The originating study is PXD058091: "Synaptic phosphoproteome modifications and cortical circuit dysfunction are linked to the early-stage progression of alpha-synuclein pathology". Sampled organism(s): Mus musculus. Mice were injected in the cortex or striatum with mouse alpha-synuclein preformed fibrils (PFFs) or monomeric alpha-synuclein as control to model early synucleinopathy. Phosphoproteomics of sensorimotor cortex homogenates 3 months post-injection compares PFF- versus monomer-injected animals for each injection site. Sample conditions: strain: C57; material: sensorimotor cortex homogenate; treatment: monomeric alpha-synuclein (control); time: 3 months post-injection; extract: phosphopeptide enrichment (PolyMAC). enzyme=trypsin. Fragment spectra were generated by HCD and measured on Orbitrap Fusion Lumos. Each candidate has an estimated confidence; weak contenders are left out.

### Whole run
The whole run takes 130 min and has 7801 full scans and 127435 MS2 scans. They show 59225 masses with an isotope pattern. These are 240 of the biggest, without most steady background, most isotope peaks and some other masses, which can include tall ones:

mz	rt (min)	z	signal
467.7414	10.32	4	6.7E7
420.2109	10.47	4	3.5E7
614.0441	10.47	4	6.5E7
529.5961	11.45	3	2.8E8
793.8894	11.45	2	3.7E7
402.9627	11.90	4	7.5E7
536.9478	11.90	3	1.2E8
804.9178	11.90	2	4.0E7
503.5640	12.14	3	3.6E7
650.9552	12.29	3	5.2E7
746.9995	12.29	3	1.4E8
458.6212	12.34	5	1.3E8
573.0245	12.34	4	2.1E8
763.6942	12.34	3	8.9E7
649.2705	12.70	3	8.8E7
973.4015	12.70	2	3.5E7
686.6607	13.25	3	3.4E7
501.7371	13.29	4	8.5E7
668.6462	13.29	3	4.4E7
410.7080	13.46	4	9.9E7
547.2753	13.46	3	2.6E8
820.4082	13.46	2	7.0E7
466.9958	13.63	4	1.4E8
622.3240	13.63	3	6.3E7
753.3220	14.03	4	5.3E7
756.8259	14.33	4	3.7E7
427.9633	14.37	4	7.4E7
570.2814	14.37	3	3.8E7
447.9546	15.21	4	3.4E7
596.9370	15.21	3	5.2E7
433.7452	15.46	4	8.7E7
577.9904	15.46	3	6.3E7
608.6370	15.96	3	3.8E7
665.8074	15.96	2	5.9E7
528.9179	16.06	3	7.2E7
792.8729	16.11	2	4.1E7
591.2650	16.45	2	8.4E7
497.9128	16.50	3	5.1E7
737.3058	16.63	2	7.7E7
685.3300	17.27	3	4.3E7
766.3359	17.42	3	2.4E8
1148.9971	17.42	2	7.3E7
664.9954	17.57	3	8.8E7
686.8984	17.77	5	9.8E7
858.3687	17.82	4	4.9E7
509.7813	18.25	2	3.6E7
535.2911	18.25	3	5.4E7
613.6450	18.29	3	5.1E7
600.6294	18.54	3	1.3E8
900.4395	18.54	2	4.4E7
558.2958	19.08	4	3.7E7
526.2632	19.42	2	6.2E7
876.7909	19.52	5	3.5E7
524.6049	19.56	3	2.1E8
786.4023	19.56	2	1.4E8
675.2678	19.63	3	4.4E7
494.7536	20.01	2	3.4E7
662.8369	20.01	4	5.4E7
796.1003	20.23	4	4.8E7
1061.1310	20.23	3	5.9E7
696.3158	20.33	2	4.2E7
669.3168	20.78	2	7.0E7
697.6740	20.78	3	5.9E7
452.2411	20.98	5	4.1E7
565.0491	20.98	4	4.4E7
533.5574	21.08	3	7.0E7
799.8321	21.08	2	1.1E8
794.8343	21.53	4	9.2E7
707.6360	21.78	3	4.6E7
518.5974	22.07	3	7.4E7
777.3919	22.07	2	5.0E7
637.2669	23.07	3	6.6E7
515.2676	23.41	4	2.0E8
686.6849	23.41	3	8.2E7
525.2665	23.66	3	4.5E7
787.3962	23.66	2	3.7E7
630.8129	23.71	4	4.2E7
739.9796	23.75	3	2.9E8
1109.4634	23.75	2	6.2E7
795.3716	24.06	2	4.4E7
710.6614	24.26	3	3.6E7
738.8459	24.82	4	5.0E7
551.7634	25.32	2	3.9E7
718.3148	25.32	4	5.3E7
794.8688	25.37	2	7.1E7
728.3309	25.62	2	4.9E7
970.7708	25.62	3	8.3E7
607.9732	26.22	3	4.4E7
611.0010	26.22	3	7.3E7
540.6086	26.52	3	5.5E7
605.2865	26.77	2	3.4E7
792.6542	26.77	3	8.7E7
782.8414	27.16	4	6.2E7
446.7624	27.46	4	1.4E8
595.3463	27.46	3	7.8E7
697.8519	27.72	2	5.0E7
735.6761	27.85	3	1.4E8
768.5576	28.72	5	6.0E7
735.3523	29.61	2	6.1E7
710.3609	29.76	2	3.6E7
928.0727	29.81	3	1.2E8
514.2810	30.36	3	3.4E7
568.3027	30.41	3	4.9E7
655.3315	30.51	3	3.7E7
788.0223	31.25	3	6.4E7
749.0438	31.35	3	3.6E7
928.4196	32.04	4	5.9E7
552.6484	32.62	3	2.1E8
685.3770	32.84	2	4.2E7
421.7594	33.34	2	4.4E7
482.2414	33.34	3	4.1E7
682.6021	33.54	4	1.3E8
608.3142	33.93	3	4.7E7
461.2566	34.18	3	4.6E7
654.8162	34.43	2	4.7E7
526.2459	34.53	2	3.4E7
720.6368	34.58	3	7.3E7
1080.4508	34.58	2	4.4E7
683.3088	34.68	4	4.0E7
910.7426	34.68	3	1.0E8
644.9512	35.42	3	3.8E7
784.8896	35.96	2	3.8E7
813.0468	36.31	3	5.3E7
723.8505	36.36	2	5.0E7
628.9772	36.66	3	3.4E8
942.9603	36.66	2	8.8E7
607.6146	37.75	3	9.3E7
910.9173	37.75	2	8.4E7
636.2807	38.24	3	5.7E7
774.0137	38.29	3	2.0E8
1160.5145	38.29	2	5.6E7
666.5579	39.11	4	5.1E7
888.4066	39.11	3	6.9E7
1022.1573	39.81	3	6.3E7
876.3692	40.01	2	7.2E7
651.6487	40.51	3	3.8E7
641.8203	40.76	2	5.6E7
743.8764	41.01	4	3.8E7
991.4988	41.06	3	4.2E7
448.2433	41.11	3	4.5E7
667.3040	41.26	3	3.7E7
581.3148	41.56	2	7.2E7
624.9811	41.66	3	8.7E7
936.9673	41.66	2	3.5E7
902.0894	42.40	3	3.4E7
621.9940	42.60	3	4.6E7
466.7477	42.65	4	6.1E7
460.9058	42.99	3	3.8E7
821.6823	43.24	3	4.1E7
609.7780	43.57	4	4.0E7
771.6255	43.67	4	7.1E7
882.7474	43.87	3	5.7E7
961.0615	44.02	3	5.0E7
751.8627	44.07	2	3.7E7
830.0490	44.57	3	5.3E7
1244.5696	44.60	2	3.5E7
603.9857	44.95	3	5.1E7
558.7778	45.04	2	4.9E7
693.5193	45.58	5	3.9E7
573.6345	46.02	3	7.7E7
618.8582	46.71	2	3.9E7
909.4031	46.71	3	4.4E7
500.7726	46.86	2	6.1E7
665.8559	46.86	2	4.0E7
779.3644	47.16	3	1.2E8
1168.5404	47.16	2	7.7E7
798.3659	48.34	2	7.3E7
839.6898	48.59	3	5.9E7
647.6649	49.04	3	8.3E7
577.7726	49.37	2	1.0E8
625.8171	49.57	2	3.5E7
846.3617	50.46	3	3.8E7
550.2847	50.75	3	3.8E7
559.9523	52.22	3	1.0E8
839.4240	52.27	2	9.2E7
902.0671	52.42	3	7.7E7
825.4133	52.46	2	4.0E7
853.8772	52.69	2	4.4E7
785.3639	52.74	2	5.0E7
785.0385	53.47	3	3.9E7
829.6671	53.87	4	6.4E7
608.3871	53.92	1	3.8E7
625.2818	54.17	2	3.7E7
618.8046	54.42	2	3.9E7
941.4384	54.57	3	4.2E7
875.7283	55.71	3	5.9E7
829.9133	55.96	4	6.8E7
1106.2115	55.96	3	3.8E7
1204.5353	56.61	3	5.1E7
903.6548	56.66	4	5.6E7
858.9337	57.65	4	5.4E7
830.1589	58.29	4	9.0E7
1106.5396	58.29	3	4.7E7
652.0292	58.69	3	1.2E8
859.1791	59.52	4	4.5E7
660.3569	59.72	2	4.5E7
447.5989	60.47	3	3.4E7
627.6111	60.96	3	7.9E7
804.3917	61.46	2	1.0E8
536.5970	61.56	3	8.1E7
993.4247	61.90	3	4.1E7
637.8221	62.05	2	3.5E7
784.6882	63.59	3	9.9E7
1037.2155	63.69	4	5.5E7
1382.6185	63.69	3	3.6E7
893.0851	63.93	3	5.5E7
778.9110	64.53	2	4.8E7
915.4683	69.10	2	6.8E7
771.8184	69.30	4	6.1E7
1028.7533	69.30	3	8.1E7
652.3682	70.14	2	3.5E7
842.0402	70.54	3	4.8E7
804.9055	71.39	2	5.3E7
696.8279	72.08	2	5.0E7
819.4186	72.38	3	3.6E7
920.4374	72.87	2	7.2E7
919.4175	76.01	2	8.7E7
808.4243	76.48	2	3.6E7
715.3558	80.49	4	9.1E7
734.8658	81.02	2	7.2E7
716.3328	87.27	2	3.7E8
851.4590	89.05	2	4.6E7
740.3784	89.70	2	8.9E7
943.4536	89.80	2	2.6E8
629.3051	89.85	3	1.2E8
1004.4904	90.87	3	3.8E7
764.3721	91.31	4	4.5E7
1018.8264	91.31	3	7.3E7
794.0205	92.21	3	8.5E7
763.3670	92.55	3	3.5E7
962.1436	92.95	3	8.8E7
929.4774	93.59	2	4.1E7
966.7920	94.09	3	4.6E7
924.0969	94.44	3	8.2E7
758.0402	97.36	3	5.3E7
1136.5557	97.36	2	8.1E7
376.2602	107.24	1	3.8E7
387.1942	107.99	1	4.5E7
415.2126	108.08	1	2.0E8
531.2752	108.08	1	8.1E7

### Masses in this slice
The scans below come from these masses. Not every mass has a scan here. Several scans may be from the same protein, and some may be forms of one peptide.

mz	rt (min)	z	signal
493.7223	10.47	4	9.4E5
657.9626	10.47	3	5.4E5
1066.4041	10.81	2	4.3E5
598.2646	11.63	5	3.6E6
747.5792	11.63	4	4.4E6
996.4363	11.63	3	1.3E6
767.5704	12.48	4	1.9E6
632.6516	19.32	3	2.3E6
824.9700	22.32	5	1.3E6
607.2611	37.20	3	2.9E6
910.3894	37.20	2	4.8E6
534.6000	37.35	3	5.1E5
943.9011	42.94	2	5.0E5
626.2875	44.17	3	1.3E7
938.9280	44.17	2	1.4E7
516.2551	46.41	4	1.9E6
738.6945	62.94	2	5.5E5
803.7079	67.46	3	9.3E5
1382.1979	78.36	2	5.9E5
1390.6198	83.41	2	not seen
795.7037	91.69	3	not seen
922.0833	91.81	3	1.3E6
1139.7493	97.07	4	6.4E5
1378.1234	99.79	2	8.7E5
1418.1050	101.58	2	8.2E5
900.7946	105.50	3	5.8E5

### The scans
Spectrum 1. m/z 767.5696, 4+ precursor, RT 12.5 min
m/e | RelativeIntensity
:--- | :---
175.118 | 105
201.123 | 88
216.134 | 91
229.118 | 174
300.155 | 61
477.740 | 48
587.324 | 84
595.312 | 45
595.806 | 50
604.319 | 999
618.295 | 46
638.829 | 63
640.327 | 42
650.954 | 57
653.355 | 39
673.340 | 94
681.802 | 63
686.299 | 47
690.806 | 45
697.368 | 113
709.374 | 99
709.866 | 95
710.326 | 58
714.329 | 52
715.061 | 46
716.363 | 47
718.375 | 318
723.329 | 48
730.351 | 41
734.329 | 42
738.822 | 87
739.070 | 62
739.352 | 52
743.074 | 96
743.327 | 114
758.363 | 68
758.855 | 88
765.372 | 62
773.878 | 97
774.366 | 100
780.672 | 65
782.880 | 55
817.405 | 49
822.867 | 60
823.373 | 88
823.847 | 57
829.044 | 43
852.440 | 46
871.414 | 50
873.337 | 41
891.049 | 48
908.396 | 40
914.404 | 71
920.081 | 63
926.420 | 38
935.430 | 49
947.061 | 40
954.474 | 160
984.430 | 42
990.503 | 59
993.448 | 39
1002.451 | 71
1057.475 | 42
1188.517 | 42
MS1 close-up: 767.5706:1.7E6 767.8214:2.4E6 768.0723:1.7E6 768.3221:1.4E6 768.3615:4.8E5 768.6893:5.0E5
Candidates:
1) IDASKNEEDEGHS(ph)NSS(ph)PRHTEAAAAQR, 55%
2) IDASKNEEDEGHSNS(ph)S(ph)PRHTEAAAAQR, 40%
Same sequence; the site is what is uncertain.
From: Heterogeneous nuclear ribonucleoprotein D0 (Hnrnpd, Q60668)
Marked peaks, assuming the first:
| m/z | ion |
|---|---|
| 175.118 | y1 |
| 201.123 | a2 |
| 216.134 | internal SK |
| 229.118 | b2 |
| 300.155 | b3 |
| 477.740 | y9++ |
| 587.324 | y6 |
| 595.312 | y11-H2O++ |
| 595.806 | y11-NH3++ |
| 604.319 | y11++ |
| 638.829 | y12-H3PO4++ |
| 716.363 | y7 |
| 743.074 | parent-H3PO4++++ |
| 743.327 | parent-H3PO4++++ M+1 |
| 758.363 | b7 |
| 817.405 | y8 |
| 822.867 | y15-H3PO4++ |
| 823.373 | y15-H3PO4++ M+1 |
| 947.061 | y25+++ |
| 954.474 | y9 |
| 984.430 | b9-H2O |
| 1002.451 | b9 |
| 1188.517 | b11 |

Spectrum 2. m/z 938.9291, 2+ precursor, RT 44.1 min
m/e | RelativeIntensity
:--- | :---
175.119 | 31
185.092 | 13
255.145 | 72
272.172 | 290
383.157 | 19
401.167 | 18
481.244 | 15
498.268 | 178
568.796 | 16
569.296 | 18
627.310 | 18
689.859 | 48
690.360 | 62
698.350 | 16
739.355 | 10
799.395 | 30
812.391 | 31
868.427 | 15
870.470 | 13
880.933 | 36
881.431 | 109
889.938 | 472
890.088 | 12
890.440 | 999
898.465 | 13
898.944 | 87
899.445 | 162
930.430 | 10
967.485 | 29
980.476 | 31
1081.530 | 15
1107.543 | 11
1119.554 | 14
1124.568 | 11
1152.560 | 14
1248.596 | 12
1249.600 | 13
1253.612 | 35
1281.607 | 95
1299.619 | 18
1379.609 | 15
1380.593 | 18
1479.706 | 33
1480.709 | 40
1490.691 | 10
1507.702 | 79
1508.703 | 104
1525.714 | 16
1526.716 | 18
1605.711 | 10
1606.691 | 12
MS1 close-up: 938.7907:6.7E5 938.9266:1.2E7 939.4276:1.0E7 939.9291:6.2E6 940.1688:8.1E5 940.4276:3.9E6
Candidates:
1) (ac)-AATDLERVS(ph)NAEPEPR, 99%
From: Septin-8 (Septin8, Q8CHH9)
Marked peaks:
| m/z | ion |
|---|---|
| 175.119 | y1 |
| 185.092 | b2 |
| 255.145 | y2-NH3 |
| 272.172 | y2 |
| 383.157 | b4-H2O |
| 401.167 | b4 |
| 481.244 | y4-NH3 |
| 498.268 | y4 |
| 568.796 | y10-H3PO4++ |
| 569.296 | y10-H3PO4++ M+1 |
| 627.310 | y5 |
| 689.859 | y12-H3PO4++ |
| 690.360 | y12-H3PO4++ M+1 |
| 698.350 | y6 |
| 799.395 | b7 |
| 812.391 | y7 |
| 870.470 | a8 |
| 881.431 | b8-NH3 |
| 889.938 | parent-H3PO4++ |
| 890.440 | parent-H3PO4++ M+1 |
| 898.465 | b8 |
| 967.485 | b9-H3PO4 |
| 980.476 | y9-H3PO4 |
| 1081.530 | b10-H3PO4 |
| 1152.560 | b11-H3PO4 |
| 1281.607 | b12-H3PO4 |
| 1507.702 | b14-H3PO4 |
| 1508.703 | b14-H3PO4 M+1 |

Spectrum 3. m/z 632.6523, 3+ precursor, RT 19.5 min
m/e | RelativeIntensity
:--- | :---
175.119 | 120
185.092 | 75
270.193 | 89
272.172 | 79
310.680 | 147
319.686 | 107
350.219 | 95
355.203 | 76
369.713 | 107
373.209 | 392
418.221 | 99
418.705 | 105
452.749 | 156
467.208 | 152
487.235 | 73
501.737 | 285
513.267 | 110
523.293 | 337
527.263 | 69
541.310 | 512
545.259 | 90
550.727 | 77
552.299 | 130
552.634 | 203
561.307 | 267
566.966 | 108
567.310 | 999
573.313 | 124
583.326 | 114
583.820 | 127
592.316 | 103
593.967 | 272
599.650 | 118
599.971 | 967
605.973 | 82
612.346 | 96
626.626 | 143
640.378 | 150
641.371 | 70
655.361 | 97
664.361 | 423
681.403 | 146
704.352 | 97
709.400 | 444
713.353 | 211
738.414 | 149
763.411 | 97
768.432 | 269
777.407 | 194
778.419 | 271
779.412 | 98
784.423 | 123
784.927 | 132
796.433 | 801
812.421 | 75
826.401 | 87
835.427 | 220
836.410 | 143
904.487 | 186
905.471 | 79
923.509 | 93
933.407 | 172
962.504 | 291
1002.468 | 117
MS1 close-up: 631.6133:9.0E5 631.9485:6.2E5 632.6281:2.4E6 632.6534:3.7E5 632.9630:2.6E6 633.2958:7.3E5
Candidates:
1) TVFPFSYQESPPRSPR via the M+1 peak, 50%
From: 5'-AMP-activated protein kinase subunit gamma-2 (Prkag2, Q91WG5), if the peptide is right
Marked peaks:
| m/z | ion |
|---|---|
| 175.119 | y1 |
| 272.172 | y2 |
| 355.203 | y6++ |
| 527.263 | y9++ |
| 592.316 | b5 |
| 612.346 | y5 |
| 626.626 | parent-NH3+++ |
| 709.400 | y6 |
| 778.419 | y7-H2O |
| 779.412 | y7-NH3 |
| 796.433 | y7 |

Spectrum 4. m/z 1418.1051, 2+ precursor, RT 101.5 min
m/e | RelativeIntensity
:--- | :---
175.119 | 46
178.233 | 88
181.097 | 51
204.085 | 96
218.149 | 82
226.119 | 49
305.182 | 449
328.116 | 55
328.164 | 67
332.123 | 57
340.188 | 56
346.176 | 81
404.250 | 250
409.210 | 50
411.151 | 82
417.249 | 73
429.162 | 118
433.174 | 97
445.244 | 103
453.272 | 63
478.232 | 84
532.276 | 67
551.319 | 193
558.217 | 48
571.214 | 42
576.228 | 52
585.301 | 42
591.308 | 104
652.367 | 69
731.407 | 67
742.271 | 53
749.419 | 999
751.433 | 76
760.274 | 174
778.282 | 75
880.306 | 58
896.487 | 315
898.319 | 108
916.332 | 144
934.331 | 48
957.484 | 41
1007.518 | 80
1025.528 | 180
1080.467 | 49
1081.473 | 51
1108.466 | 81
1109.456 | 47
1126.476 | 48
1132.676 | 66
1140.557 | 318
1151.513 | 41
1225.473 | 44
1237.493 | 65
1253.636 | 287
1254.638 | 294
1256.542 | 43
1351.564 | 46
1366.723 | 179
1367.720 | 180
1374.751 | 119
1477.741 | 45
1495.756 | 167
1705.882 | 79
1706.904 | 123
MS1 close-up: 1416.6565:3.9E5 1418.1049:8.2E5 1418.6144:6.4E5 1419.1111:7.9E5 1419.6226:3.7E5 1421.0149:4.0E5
Candidates:
1) ESETFS(ph)DSS(ph)PIEIIDEFPTFVSAK, 25%
2) ESETFSDS(ph)S(ph)PIEIIDEFPTFVSAK, 25%
3) ESET(ph)FSDSS(ph)PIEIIDEFPTFVSAK, 15%
4) ES(ph)ETFSDSS(ph)PIEIIDEFPTFVSAK, 15%
Same sequence; the site is what is uncertain.
From: Reticulon-4 (Rtn4, Q99P72)
Marked peaks, assuming the first:
| m/z | ion |
|---|---|
| 218.149 | y2 |
| 305.182 | y3 |
| 328.116 | b3-H2O |
| 328.164 | internal FPT-H2O |
| 340.188 | internal PIE |
| 346.176 | internal FPT |
| 404.250 | y4 |
| 429.162 | b4-H2O |
| 445.244 | internal PTFV |
| 453.272 | internal PIEI |
| 532.276 | internal PTFVS |
| 551.319 | y5 |
| 576.228 | b5-H2O |
| 652.367 | y6 |
| 731.407 | y7-H2O |
| 749.419 | y7 |
| 778.282 | b7-H3PO4 |
| 896.487 | y8 |
| 1007.518 | y9-H2O |
| 1025.528 | y9 |
| 1140.557 | y10 |
| 1253.636 | y11 |
| 1254.638 | y11 M+1 |
| 1366.723 | y12 |
| 1367.720 | y12 M+1 |
| 1495.756 | y13 |

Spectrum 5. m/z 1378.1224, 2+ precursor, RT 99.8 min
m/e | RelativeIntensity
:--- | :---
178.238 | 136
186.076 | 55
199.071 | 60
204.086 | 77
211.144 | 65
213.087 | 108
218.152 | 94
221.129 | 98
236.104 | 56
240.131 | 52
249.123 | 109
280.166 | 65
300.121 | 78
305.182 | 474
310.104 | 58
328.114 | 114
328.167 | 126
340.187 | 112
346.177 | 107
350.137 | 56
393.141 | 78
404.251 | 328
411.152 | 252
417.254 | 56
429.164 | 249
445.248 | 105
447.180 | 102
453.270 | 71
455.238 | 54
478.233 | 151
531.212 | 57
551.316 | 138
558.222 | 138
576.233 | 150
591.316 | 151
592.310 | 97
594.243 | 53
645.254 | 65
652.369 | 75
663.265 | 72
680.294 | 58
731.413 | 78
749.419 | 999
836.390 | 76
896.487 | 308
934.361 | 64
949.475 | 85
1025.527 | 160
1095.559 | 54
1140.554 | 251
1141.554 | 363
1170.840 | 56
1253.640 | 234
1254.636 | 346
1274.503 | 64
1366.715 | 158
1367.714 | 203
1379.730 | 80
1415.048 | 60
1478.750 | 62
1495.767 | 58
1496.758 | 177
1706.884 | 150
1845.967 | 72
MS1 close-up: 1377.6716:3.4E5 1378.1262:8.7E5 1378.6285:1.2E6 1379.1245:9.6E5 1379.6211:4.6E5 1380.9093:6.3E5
Candidates:
1) ESETFSDSS(ph)PIEIIDEFPTFVSAK, 75%
2) ESETFSDS(ph)SPIEIIDEFPTFVSAK, 15%
3) ESETFS(ph)DSSPIEIIDEFPTFVSAK, 5%
Same sequence; the site is what is uncertain.
From: Reticulon-4 (Rtn4, Q99P72)
Marked peaks, assuming the first:
| m/z | ion |
|---|---|
| 199.071 | b2-H2O |
| 211.144 | internal PI |
| 218.152 | y2 |
| 221.129 | internal TF-CO |
| 249.123 | internal TF |
| 305.182 | y3 |
| 328.114 | b3-H2O |
| 328.167 | internal FPT-H2O |
| 340.187 | internal PIE |
| 346.177 | internal FPT |
| 350.137 | internal FSD |
| 404.251 | y4 |
| 429.164 | b4-H2O |
| 445.248 | internal PTFV |
| 447.180 | b4 |
| 453.270 | internal PIEI |
| 551.316 | y5 |
| 576.233 | b5-H2O |
| 594.243 | b5 |
| 652.369 | y6 |
| 663.265 | b6-H2O |
| 731.413 | y7-H2O |
| 749.419 | y7 |
| 896.487 | y8 |
| 1025.527 | y9 |
| 1140.554 | y10 |
| 1253.640 | y11 |
| 1254.636 | y11 M+1 |
| 1366.715 | y12 |
| 1367.714 | y12 M+1 |
| 1478.750 | y13-NH3 |
| 1495.767 | y13 |

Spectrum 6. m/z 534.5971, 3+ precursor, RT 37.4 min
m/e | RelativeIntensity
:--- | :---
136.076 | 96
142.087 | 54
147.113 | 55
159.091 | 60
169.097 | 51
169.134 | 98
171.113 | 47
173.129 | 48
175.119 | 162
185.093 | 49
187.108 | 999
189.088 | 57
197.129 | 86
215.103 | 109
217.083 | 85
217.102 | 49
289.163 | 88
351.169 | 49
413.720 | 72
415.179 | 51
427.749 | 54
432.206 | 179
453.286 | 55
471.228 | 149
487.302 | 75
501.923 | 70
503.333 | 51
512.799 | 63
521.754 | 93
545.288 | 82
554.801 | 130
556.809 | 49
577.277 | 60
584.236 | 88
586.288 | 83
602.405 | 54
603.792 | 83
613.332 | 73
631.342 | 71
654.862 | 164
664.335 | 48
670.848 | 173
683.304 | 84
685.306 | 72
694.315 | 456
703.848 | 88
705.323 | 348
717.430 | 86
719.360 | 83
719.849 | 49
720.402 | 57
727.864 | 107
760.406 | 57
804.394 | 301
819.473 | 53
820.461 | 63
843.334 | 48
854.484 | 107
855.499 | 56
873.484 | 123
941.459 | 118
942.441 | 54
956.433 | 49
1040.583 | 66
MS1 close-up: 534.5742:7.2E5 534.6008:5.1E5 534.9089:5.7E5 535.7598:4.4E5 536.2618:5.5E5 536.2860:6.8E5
Candidates:
1) FNDNAWHDVKVTR, 90%
From: Neurexin-3 (Nrxn3, Q6P9K9) (or a close relative)
Marked peaks:
| m/z | ion |
|---|---|
| 159.091 | imm. W |
| 175.119 | y1 |
| 427.749 | y7++ |
| 503.333 | y4 |
| 602.405 | y5 |
| 613.332 | y10++ |
| 670.848 | y11++ |
| 705.323 | b12-H2O++ |
| 717.430 | y6 |
| 719.360 | y12-NH3++ |
| 727.864 | y12++ |
| 854.484 | y7 |
| 1040.583 | y8 |

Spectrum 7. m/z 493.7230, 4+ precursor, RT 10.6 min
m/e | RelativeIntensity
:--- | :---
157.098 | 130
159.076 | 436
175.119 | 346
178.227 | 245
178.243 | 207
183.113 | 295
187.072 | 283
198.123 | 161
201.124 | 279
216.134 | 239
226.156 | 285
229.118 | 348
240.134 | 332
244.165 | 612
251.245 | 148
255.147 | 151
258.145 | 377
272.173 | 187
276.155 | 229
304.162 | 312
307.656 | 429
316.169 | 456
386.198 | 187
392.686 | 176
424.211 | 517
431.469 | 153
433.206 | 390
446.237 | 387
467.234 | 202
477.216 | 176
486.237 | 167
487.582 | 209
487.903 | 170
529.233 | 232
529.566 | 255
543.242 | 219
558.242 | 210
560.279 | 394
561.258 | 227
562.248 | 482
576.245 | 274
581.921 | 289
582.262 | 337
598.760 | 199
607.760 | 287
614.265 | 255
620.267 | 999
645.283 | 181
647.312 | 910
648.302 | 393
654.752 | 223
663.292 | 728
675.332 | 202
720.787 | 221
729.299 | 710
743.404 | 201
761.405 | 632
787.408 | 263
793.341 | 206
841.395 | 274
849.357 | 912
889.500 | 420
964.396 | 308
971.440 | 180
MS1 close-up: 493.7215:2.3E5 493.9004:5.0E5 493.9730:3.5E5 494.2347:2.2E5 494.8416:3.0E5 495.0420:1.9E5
Candidates:
1) IDASKNEEDEGHSNSSPR, 99%
From: Heterogeneous nuclear ribonucleoprotein D0 (Hnrnpd, Q60668)
Marked peaks:
| m/z | ion |
|---|---|
| 175.119 | y1 |
| 201.124 | a2 |
| 229.118 | b2 |
| 255.147 | y2-NH3 |
| 258.145 | b5++ |
| 272.173 | y2 |
| 392.686 | y7++ |
| 446.237 | y4 |
| 477.216 | y9-NH3++ |
| 529.233 | y14+++ |
| 529.566 | y14+++ M+1 |
| 543.242 | y10++ |
| 558.242 | y15+++ |
| 560.279 | y5 |
| 581.921 | y16+++ |
| 598.760 | y11-H2O++ |
| 607.760 | y11++ |
| 620.267 | y17+++ |
| 647.312 | y6 |
| 663.292 | b12++ |
| 720.787 | y13-NH3++ |
| 729.299 | y13++ |
| 793.341 | y14++ |
| 841.395 | y8 |

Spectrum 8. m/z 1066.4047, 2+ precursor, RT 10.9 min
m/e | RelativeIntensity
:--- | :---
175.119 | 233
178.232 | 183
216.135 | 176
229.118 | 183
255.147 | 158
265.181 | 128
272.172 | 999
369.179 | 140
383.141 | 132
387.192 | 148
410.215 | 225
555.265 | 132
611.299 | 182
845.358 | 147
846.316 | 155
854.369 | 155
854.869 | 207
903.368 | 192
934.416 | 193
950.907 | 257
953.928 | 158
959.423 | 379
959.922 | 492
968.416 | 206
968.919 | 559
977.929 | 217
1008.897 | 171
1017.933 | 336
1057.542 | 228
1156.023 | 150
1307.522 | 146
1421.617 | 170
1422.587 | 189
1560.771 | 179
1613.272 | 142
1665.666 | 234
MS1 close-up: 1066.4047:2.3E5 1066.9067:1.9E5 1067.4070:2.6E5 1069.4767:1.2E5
Candidates:
1) IDAS(ph)KNEEDEGHSNSS(ph)PR, 25%
2) IDASKNEEDEGHS(ph)NSS(ph)PR, 25%
3) IDASKNEEDEGHSNS(ph)S(ph)PR, 10%
Same sequence; the site is what is uncertain.
From: Heterogeneous nuclear ribonucleoprotein D0 (Hnrnpd, Q60668), if the peptide is right
Marked peaks, assuming the first:
| m/z | ion |
|---|---|
| 175.119 | y1 |
| 229.118 | b2 |
| 255.147 | y2-NH3 |
| 272.172 | y2 |
| 369.179 | b4-H3PO4 |
| 846.316 | y7-H2O |
| 903.368 | y16-H3PO4++ |
| 1665.666 | y14 |

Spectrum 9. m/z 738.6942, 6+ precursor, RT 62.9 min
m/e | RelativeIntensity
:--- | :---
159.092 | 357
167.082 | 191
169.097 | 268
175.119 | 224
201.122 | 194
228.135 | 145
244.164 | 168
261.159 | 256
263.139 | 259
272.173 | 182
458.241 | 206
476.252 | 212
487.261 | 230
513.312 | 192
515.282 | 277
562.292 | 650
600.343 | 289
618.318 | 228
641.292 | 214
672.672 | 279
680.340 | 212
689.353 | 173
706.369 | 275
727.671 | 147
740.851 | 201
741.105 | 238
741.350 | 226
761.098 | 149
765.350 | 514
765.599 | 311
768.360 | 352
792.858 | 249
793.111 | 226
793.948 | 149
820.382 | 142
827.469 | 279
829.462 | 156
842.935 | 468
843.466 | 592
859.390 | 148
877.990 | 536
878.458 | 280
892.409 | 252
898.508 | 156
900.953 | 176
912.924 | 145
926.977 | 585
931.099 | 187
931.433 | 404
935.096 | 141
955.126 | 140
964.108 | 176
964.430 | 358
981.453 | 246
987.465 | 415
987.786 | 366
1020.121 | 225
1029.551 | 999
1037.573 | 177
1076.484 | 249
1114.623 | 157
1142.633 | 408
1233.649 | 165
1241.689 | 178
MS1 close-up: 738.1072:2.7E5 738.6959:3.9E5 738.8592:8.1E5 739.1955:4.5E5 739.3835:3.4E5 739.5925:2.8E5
Candidates:
1) LIRPEYAWIVQPAS(ph)GAVSDRPGASPKRN(deam)HDGEC(cam)TAAPTNR via the M+1 peak, 40%
2) LIRPEYAWIVQPASGAVSDRPGAS(ph)PKRNHDGEC(cam)TAAPTNR via the M+2 peak, 10%
From: Nuclear pore complex protein Nup160 (Nup160, Q9Z0W3), if the peptide is right
Marked peaks, assuming the first:
| m/z | ion |
|---|---|
| 159.092 | imm. W |
| 175.119 | y1 |
| 228.135 | internal GAV |
| 487.261 | y4 |
| 515.282 | b8++ |
| 843.466 | b7 |
| 912.924 | y16++ |
| 1029.551 | b8 |
| 1076.484 | y10 |
| 1142.633 | b9 |
| 1241.689 | b10 |

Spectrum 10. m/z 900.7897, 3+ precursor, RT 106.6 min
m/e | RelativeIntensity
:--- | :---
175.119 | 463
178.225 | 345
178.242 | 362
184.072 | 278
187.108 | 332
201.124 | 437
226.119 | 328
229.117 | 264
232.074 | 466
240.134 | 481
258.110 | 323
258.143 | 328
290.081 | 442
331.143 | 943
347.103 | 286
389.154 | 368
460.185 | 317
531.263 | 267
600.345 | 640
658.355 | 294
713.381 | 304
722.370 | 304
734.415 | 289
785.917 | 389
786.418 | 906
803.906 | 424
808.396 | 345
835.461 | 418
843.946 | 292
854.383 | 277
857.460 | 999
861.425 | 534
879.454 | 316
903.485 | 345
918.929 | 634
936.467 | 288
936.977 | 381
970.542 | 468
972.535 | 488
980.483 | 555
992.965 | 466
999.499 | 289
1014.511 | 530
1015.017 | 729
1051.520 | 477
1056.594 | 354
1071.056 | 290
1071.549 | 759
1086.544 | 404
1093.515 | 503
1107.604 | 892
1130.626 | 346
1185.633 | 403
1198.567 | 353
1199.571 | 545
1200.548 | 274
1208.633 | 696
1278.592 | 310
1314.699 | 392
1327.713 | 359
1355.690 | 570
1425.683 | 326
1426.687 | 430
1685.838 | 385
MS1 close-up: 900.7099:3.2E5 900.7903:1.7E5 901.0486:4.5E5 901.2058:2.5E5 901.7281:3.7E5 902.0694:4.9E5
Candidates:
1) LGC(cam)EVLGVSVDSQFTHLAWINTPR via the M+1 peak, 35%
From: Peroxiredoxin-2 (Prdx2, Q61171), if the peptide is right
Marked peaks:
| m/z | ion |
|---|---|
| 175.119 | y1 |
| 331.143 | b3 |
| 347.103 | internal GC(cam)E |
| 460.185 | b4 |
| 600.345 | y5 |
| 785.917 | y13++ |
| 786.418 | y6 |
| 857.460 | y7 |
| 936.467 | y16++ |
| 936.977 | y16++ M+1 |
| 970.542 | y8 |
| 1071.056 | y19++ |
| 1071.549 | y19++ M+1 |
| 1107.604 | y9 |
| 1198.567 | b12-H2O |
| 1199.571 | b12-H2O M+1 |
| 1685.838 | y14 |

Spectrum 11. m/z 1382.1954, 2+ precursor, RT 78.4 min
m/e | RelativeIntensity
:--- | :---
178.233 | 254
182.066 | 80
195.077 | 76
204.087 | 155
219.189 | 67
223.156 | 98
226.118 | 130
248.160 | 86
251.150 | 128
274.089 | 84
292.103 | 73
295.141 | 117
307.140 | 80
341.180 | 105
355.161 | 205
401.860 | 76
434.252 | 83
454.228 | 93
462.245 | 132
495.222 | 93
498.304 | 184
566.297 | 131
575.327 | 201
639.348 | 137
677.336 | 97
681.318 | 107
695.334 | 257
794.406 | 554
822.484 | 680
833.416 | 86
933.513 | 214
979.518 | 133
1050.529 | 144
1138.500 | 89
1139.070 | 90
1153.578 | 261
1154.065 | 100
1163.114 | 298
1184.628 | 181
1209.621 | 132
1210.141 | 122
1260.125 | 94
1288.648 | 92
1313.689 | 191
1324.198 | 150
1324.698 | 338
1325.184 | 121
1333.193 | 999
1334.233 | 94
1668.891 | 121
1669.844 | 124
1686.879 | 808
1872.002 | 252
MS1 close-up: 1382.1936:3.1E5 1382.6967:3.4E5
Candidates:
1) LSAS(ph)PQEVGKPYLESFQPNLHITK, 75%
2) LS(ph)ASPQEVGKPYLESFQPNLHITK, 15%
Same sequence; the site is what is uncertain.
From: Reticulon-4 (Rtn4, Q99P72)
Marked peaks, assuming the first:
| m/z | ion |
|---|---|
| 223.156 | internal LH-CO |
| 226.118 | internal PQ |
| 248.160 | y2 |
| 251.150 | internal LH |
| 341.180 | b4-H3PO4 |
| 355.161 | internal PQE |
| 454.228 | internal PQEV |
| 462.245 | internal PNLH |
| 498.304 | y4 |
| 566.297 | b6-H3PO4 |
| 575.327 | internal PNLHI |
| 639.348 | internal PQEVGK |
| 695.334 | b7-H3PO4 |
| 794.406 | b8-H3PO4 |
| 822.484 | y7 |
| 933.513 | y8-NH3 |
| 979.518 | b10-H3PO4 |
| 1163.114 | y20++ |
| 1184.628 | y10 |
| 1209.621 | b22-H3PO4++ |
| 1313.689 | y11 |
| 1333.193 | parent-H3PO4++ |
| 1668.891 | y14-H2O |
| 1669.844 | y14-NH3 |
| 1686.879 | y14 |
| 1872.002 | y16 |

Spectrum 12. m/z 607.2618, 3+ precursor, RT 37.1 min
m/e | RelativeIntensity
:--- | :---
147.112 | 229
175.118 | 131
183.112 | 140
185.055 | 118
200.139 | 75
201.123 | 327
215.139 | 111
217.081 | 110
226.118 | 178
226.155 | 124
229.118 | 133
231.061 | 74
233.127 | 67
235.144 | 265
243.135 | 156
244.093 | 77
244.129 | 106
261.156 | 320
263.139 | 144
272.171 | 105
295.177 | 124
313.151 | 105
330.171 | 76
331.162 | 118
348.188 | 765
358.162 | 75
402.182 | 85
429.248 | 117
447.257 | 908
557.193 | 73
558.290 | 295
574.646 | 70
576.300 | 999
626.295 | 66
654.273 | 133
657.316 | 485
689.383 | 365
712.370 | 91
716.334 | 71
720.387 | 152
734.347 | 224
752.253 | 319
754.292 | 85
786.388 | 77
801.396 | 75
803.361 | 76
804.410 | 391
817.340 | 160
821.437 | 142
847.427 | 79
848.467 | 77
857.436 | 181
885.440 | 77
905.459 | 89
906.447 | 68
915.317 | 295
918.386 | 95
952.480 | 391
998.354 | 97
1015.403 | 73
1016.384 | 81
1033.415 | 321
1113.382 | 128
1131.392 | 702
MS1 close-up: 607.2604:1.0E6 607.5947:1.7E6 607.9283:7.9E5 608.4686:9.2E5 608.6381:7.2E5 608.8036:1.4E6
Candidates:
1) DDS(ph)PKEYTDLEVSNK, 99%
From: Reticulon-4 (Rtn4, Q99P72)
Marked peaks:
| m/z | ion |
|---|---|
| 147.112 | y1 |
| 201.123 | internal DL-CO |
| 215.139 | internal LE-CO |
| 217.081 | internal TD |
| 226.155 | internal PK |
| 229.118 | internal DL |
| 231.061 | b2 |
| 243.135 | internal LE |
| 244.129 | y2-NH3 |
| 261.156 | y2 |
| 331.162 | y3-NH3 |
| 348.188 | y3 |
| 358.162 | internal DLE |
| 429.248 | y4-H2O |
| 447.257 | y4 |
| 557.193 | b9-H2O++ |
| 558.290 | y5-H2O |
| 576.300 | y5 |
| 654.273 | b6-H3PO4 |
| 689.383 | y6 |
| 752.253 | b6 |
| 804.410 | y7 |
| 817.340 | b7-H3PO4 |
| 905.459 | y8 |
| 915.317 | b7 |
| 918.386 | b8-H3PO4 |
| 998.354 | b8-H2O |
| 1033.415 | b9-H3PO4 |
| 1113.382 | b9-H2O |
| 1131.392 | b9 |

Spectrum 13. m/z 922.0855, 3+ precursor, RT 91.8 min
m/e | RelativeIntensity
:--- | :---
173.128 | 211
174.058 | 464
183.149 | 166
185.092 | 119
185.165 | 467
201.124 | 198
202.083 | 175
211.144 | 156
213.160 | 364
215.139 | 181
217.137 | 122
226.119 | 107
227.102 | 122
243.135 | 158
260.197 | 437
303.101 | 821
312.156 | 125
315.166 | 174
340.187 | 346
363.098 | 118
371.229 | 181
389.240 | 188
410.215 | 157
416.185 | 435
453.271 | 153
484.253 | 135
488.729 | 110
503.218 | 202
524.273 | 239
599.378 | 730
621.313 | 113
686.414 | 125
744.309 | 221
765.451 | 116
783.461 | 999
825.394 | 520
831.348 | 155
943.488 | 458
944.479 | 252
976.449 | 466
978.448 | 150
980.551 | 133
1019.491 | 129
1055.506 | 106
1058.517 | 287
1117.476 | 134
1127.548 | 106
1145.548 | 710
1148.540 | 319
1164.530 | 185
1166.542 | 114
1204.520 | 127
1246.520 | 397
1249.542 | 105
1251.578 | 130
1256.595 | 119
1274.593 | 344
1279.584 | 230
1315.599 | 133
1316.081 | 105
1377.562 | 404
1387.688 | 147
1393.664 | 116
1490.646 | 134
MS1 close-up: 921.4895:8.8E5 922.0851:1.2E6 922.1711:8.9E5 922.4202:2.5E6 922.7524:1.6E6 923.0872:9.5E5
Candidates:
1) (ac)-MELSPRS(ph)PPEMLESDC(cam)PSPLELK, 95%
From: Dual specificity calcium/calmodulin-dependent 3',5'-cyclic nucleotide phosphodiesterase 1B (Pde1b, Q01065)
Marked peaks:
| m/z | ion |
|---|---|
| 173.128 | internal LS-CO |
| 174.058 | b1 |
| 183.149 | internal PL-CO |
| 185.092 | internal SP |
| 201.124 | internal LS |
| 211.144 | internal PL |
| 215.139 | internal EL-CO |
| 227.102 | internal PE |
| 243.135 | internal EL |
| 260.197 | y2 |
| 303.101 | b2 |
| 340.187 | internal PLE |
| 363.098 | internal SDC(cam) |
| 371.229 | y3-H2O |
| 389.240 | y3 |
| 416.185 | b3 |
| 453.271 | internal PLEL |
| 503.218 | b4 |
| 524.273 | internal PSPLE |
| 599.378 | y5 |
| 686.414 | y6 |
| 744.309 | internal PRS(ph)PPE |
| 765.451 | y7-H2O |
| 783.461 | y7 |
| 825.394 | b7-H3PO4 |
| 943.488 | y8 |
| 1019.491 | b9-H3PO4 |
| 1058.517 | y9 |
| 1117.476 | b9 |
| 1127.548 | y10-H2O |
| 1145.548 | y10 |
| 1148.540 | b10-H3PO4 |
| 1246.520 | b10 |
| 1256.595 | y11-H2O |
| 1274.593 | y11 |
| 1279.584 | b11-H3PO4 |
| 1377.562 | b11 |
| 1387.688 | y12 |
| 1490.646 | b12 |

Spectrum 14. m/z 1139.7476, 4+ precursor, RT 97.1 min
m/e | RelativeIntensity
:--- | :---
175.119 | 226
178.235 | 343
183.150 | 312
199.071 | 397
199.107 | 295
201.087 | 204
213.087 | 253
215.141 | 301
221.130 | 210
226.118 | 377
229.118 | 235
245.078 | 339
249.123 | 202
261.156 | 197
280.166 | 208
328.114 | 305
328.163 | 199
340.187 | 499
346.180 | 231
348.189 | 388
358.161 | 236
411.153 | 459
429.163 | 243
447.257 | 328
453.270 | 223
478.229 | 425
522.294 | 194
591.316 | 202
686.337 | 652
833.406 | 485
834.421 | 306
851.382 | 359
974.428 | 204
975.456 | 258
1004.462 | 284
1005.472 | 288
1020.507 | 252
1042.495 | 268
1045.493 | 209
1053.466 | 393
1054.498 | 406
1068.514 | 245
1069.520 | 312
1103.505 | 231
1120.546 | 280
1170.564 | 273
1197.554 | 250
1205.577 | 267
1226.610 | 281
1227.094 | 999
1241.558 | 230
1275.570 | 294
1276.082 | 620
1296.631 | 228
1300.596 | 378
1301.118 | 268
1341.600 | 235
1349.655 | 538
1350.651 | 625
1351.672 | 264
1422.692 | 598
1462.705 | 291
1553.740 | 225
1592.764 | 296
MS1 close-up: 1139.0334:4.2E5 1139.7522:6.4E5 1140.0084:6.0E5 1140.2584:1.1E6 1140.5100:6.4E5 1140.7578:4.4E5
Candidates:
1) ESETFSDSS(ph)PIEIIDEFPTFVSAKDDS(ph)PKEYTDLEVSNK, 30%
2) ES(ph)ETFSDSSPIEIIDEFPTFVSAKDDS(ph)PKEYTDLEVSNK, 15%
3) ESETFSDS(ph)SPIEIIDEFPTFVSAKDDS(ph)PKEYTDLEVSNK, 5%
4) ESETFS(ph)DSSPIEIIDEFPTFVSAKDDS(ph)PKEYTDLEVSNK, 5%
Same sequence; the site is what is uncertain.
From: Reticulon-4 (Rtn4, Q99P72), if the peptide is right
Marked peaks, assuming the first:
| m/z | ion |
|---|---|
| 199.071 | b2-H2O |
| 261.156 | y2 |
| 328.114 | b3-H2O |
| 340.187 | internal PIE |
| 348.189 | y3 |
| 358.161 | internal IDE |
| 429.163 | b4-H2O |
| 447.257 | y4 |
| 453.270 | internal PIEI |
| 974.428 | y16++ |
| 1004.462 | y18-H3PO4++ |
| 1053.466 | y18++ |
| 1068.514 | y9 |
| 1069.520 | y9 M+1 |
| 1197.554 | y10 |
| 1226.610 | y22-H3PO4++ |
| 1275.570 | y22++ |
| 1276.082 | y22++ M+1 |
| 1422.692 | y12 |

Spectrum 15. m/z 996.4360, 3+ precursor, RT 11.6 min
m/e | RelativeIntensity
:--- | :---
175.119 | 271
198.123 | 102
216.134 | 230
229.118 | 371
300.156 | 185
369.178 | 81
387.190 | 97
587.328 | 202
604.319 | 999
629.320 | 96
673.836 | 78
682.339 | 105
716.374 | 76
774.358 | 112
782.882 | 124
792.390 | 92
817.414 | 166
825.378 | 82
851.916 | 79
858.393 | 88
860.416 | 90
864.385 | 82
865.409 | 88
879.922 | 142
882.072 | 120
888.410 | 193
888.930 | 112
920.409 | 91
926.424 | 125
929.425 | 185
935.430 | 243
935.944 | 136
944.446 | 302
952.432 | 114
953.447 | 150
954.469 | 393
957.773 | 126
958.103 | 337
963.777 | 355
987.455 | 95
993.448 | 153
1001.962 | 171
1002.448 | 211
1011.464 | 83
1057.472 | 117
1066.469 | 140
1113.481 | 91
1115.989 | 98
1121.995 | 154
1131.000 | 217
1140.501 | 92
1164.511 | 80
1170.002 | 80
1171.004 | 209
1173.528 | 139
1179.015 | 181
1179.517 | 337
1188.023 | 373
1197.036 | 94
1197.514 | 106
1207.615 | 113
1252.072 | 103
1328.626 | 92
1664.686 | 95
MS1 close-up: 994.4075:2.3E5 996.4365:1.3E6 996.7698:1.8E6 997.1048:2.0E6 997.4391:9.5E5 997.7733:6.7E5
Candidates:
1) IDASKNEEDEGHSNSS(ph)PRHTEAAAAQR, 90%
From: Heterogeneous nuclear ribonucleoprotein D0 (Hnrnpd, Q60668)
Marked peaks:
| m/z | ion |
|---|---|
| 175.119 | y1 |
| 198.123 | internal SK-H2O |
| 216.134 | internal SK |
| 229.118 | b2 |
| 300.156 | b3 |
| 369.178 | b4-H2O |
| 387.190 | b4 |
| 587.328 | y6 |
| 604.319 | y11++ |
| 629.320 | b6 |
| 682.339 | y13-H3PO4++ |
| 716.374 | y7 |
| 782.882 | y15-H3PO4++ |
| 817.414 | y8 |
| 879.922 | y17-H3PO4++ |
| 920.409 | y17-NH3++ |
| 944.446 | y18-H3PO4++ |
| 954.469 | y9 |
| 963.777 | parent-H3PO4+++ |
| 993.448 | y18++ |
| 1001.962 | y19-H3PO4++ |
| 1002.448 | b9 |
| 1066.469 | y20-H3PO4++ |
| 1113.481 | b10-H2O |
| 1131.000 | y21-H3PO4++ |
| 1171.004 | y21-H2O++ |
| 1188.023 | y22-H3PO4++ |
| 1207.615 | y11 |
| 1252.072 | y23-H3PO4++ |

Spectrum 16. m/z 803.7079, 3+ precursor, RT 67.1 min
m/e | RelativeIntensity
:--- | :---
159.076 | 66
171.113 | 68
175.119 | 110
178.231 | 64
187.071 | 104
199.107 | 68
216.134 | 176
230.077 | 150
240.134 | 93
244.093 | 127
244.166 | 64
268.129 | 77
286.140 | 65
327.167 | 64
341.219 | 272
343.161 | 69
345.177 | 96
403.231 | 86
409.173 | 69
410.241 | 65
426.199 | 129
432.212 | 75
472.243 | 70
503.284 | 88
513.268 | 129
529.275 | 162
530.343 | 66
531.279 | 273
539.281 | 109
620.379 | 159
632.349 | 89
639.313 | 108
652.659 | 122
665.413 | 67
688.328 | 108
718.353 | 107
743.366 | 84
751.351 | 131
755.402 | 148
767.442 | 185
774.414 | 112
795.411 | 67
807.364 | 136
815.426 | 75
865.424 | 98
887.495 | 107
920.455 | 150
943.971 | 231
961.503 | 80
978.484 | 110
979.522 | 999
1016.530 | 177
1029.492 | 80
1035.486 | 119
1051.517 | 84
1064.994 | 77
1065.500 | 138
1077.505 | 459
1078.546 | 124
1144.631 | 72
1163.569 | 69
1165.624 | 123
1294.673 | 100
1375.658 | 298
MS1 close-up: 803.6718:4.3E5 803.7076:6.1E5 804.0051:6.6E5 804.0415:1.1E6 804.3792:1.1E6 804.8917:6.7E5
Candidates:
1) LPS(ph)SDNLQVPDKDLGTMDVER, 45%
2) LPSS(ph)DNLQVPDKDLGTMDVER, 45%
Same sequence; the site is what is uncertain.
From: Muscarinic acetylcholine receptor M3 (Chrm3, Q9ERZ3)
Marked peaks, assuming the first:
| m/z | ion |
|---|---|
| 175.119 | y1 |
| 403.231 | y3 |
| 688.328 | y12++ |
| 807.364 | y7 |
| 920.455 | y8 |
| 1035.486 | y9 |
| 1163.569 | y10 |
| 1375.658 | y12 |

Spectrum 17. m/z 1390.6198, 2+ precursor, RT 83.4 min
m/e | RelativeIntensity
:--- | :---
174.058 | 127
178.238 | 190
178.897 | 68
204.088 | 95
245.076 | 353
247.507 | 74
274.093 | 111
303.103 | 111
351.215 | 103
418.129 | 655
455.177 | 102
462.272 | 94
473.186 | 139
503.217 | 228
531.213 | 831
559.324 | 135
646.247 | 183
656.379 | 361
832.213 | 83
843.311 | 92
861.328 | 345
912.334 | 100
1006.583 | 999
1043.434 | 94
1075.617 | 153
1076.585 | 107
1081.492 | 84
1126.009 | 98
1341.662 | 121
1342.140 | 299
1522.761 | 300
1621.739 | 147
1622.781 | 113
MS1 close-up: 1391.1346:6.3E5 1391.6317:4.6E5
Candidates:
1) (ac)-MEDIDQSSLVSSSADS(ph)PPRPPPAFK, 85%
From: Reticulon-4 (Rtn4, Q99P72)
Marked peaks:
| m/z | ion |
|---|---|
| 174.058 | b1 |
| 245.076 | internal ED |
| 303.103 | b2 |
| 351.215 | internal PPR |
| 418.129 | b3 |
| 462.272 | y4 |
| 473.186 | internal EDID |
| 503.217 | a4 |
| 531.213 | b4 |
| 559.324 | y5 |
| 646.247 | b5 |
| 656.379 | y6 |
| 843.311 | b7-H2O |
| 861.328 | b7 |
| 1006.583 | y9 |
| 1043.434 | b9-H2O |
| 1075.617 | y10-H3PO4 |
| 1522.761 | y15-H3PO4 |

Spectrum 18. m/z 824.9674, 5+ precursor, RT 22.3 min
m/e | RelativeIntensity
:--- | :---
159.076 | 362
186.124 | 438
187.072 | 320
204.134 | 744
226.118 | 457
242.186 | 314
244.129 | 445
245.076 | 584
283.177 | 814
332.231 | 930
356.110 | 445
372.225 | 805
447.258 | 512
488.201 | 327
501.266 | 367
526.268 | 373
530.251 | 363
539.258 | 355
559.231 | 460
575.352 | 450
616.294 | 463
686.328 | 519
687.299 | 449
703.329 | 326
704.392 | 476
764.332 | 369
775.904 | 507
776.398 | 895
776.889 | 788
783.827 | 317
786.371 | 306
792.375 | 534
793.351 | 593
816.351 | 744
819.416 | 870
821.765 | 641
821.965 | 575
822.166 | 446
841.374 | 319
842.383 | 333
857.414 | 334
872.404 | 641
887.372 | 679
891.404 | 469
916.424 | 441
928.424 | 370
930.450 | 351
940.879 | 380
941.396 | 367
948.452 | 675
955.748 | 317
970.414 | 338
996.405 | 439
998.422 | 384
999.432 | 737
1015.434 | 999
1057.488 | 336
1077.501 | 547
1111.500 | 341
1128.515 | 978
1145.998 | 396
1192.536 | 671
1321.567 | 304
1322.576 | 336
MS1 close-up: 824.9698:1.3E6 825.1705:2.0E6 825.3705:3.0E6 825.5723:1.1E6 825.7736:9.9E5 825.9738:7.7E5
Candidates: unknown

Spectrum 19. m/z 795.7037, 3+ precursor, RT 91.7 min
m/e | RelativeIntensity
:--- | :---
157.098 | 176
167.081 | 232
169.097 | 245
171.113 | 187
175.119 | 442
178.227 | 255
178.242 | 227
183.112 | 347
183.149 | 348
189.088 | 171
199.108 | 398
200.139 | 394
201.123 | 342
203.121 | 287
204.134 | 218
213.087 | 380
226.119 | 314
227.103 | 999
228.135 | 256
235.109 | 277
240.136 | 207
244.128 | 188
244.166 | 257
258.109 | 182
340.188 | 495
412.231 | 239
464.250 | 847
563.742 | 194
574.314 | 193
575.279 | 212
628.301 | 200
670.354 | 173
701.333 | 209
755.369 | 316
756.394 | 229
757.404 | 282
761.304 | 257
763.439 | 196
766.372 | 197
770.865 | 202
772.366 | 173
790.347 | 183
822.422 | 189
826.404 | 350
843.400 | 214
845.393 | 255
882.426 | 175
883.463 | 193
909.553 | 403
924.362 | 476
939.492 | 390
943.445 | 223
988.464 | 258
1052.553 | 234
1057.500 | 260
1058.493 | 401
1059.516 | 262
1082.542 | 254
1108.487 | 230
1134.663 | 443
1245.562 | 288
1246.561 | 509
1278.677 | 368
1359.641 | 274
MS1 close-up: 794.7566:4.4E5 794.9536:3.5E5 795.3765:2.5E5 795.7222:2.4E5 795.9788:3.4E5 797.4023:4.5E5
Candidates:
1) GLPWDMGPSGAAPPGDGYVQADAR, 90%
From: SHC-transforming protein 2 (Shc2, Q8BMC3)
Marked peaks:
| m/z | ion |
|---|---|
| 171.113 | b2 |
| 175.119 | y1 |
| 766.372 | y16++ |
| 822.422 | y7 |
| 843.400 | y18++ |
| 1245.562 | y12 |

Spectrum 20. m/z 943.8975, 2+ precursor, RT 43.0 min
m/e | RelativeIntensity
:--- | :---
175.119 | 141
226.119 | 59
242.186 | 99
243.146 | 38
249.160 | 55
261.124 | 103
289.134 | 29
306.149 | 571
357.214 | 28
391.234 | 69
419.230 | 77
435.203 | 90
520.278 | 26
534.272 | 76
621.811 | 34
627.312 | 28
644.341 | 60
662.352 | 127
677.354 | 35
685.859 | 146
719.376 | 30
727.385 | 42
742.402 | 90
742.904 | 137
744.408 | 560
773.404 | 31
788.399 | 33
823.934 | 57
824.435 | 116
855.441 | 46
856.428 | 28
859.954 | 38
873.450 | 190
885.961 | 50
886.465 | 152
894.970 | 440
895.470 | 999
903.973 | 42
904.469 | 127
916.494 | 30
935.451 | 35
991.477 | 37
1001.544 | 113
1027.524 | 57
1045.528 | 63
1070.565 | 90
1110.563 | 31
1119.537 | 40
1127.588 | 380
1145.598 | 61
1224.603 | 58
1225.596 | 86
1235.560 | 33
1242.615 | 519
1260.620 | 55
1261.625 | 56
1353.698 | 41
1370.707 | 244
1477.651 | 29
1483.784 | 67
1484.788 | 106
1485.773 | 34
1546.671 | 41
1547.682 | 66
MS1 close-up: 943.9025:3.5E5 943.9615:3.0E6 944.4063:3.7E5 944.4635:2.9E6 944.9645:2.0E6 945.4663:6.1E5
Candidates:
1) NKS(ph)NEDQSMGNWQIR, 90%
From: Prelamin-A/C (Lmna, P48678)
Marked peaks:
| m/z | ion |
|---|---|
| 175.119 | y1 |
| 226.119 | b2-NH3 |
| 243.146 | b2 |
| 773.404 | y6 |
| 991.477 | y8 |
| 1119.537 | y9 |
| 1477.651 | y12 |
| 1546.671 | y13-H3PO4 |
| 1547.682 | y13-H3PO4 M+1 |

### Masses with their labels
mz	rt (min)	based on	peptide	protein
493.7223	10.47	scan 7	IDASKNEEDEGHSNSSPR	Hnrnpd
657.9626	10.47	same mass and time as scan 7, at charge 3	IDASKNEEDEGHSNSSPR	Hnrnpd
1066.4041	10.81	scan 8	IDAS(ph)KNEEDEGHSNSS(ph)PR (only a guess)	Hnrnpd, if the peptide is right
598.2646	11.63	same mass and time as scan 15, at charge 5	IDASKNEEDEGHSNSS(ph)PRHTEAAAAQR	Hnrnpd
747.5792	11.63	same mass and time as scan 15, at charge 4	IDASKNEEDEGHSNSS(ph)PRHTEAAAAQR	Hnrnpd
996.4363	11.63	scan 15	IDASKNEEDEGHSNSS(ph)PRHTEAAAAQR	Hnrnpd
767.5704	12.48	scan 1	IDASKNEEDEGHS(ph)NSS(ph)PRHTEAAAAQR (site uncertain)	Hnrnpd
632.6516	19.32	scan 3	TVFPFSYQESPPRSPR via the M+1 peak (only a guess)	Prkag2, if the peptide is right
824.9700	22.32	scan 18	unknown	-
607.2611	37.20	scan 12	DDS(ph)PKEYTDLEVSNK	Rtn4
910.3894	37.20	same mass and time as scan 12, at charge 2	DDS(ph)PKEYTDLEVSNK	Rtn4
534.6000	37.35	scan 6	FNDNAWHDVKVTR	Nrxn3 (or a close relative)
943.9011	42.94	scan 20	NKS(ph)NEDQSMGNWQIR	Lmna
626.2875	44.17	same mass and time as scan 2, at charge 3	(ac)-AATDLERVS(ph)NAEPEPR	Septin8
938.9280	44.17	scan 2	(ac)-AATDLERVS(ph)NAEPEPR	Septin8
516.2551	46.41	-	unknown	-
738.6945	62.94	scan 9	LIRPEYAWIVQPAS(ph)GAVSDRPGASPKRN(deam)HDGEC(cam)TAAPTNR via the M+1 peak (only a guess)	Nup160, if the peptide is right
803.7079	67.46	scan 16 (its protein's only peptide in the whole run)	LPS(ph)SDNLQVPDKDLGTMDVER (site uncertain)	Chrm3 (rests on one peptide)
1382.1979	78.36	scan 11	LSAS(ph)PQEVGKPYLESFQPNLHITK (site uncertain)	Rtn4
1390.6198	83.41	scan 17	(ac)-MEDIDQSSLVSSSADS(ph)PPRPPPAFK	Rtn4
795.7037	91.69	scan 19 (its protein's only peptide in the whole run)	GLPWDMGPSGAAPPGDGYVQADAR	Shc2 (rests on one peptide)
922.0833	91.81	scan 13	(ac)-MELSPRS(ph)PPEMLESDC(cam)PSPLELK	Pde1b
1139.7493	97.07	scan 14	ESETFSDSS(ph)PIEIIDEFPTFVSAKDDS(ph)PKEYTDLEVSNK (only a guess)	Rtn4, if the peptide is right
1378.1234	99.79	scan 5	ESETFSDSS(ph)PIEIIDEFPTFVSAK (site uncertain)	Rtn4
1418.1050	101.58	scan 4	ESETFS(ph)DSS(ph)PIEIIDEFPTFVSAK (site uncertain)	Rtn4
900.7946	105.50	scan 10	LGC(cam)EVLGVSVDSQFTHLAWINTPR via the M+1 peak (only a guess)	Prdx2, if the peptide is right

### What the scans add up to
- Scans 1, 7 and 15: 2 peptides of Heterogeneous nuclear ribonucleoprotein D0 (Hnrnpd, Q60668). These scans cover residues 68-94 of its 355 residues. Scan 8 may belong here too.
- Scans 4, 5, 11, 12 and 17: 4 peptides of Reticulon-4 (Rtn4, Q99P72). These scans cover residues 1-25, 765-788 and 831-869 of its 1162 residues. Scan 14 may belong here too.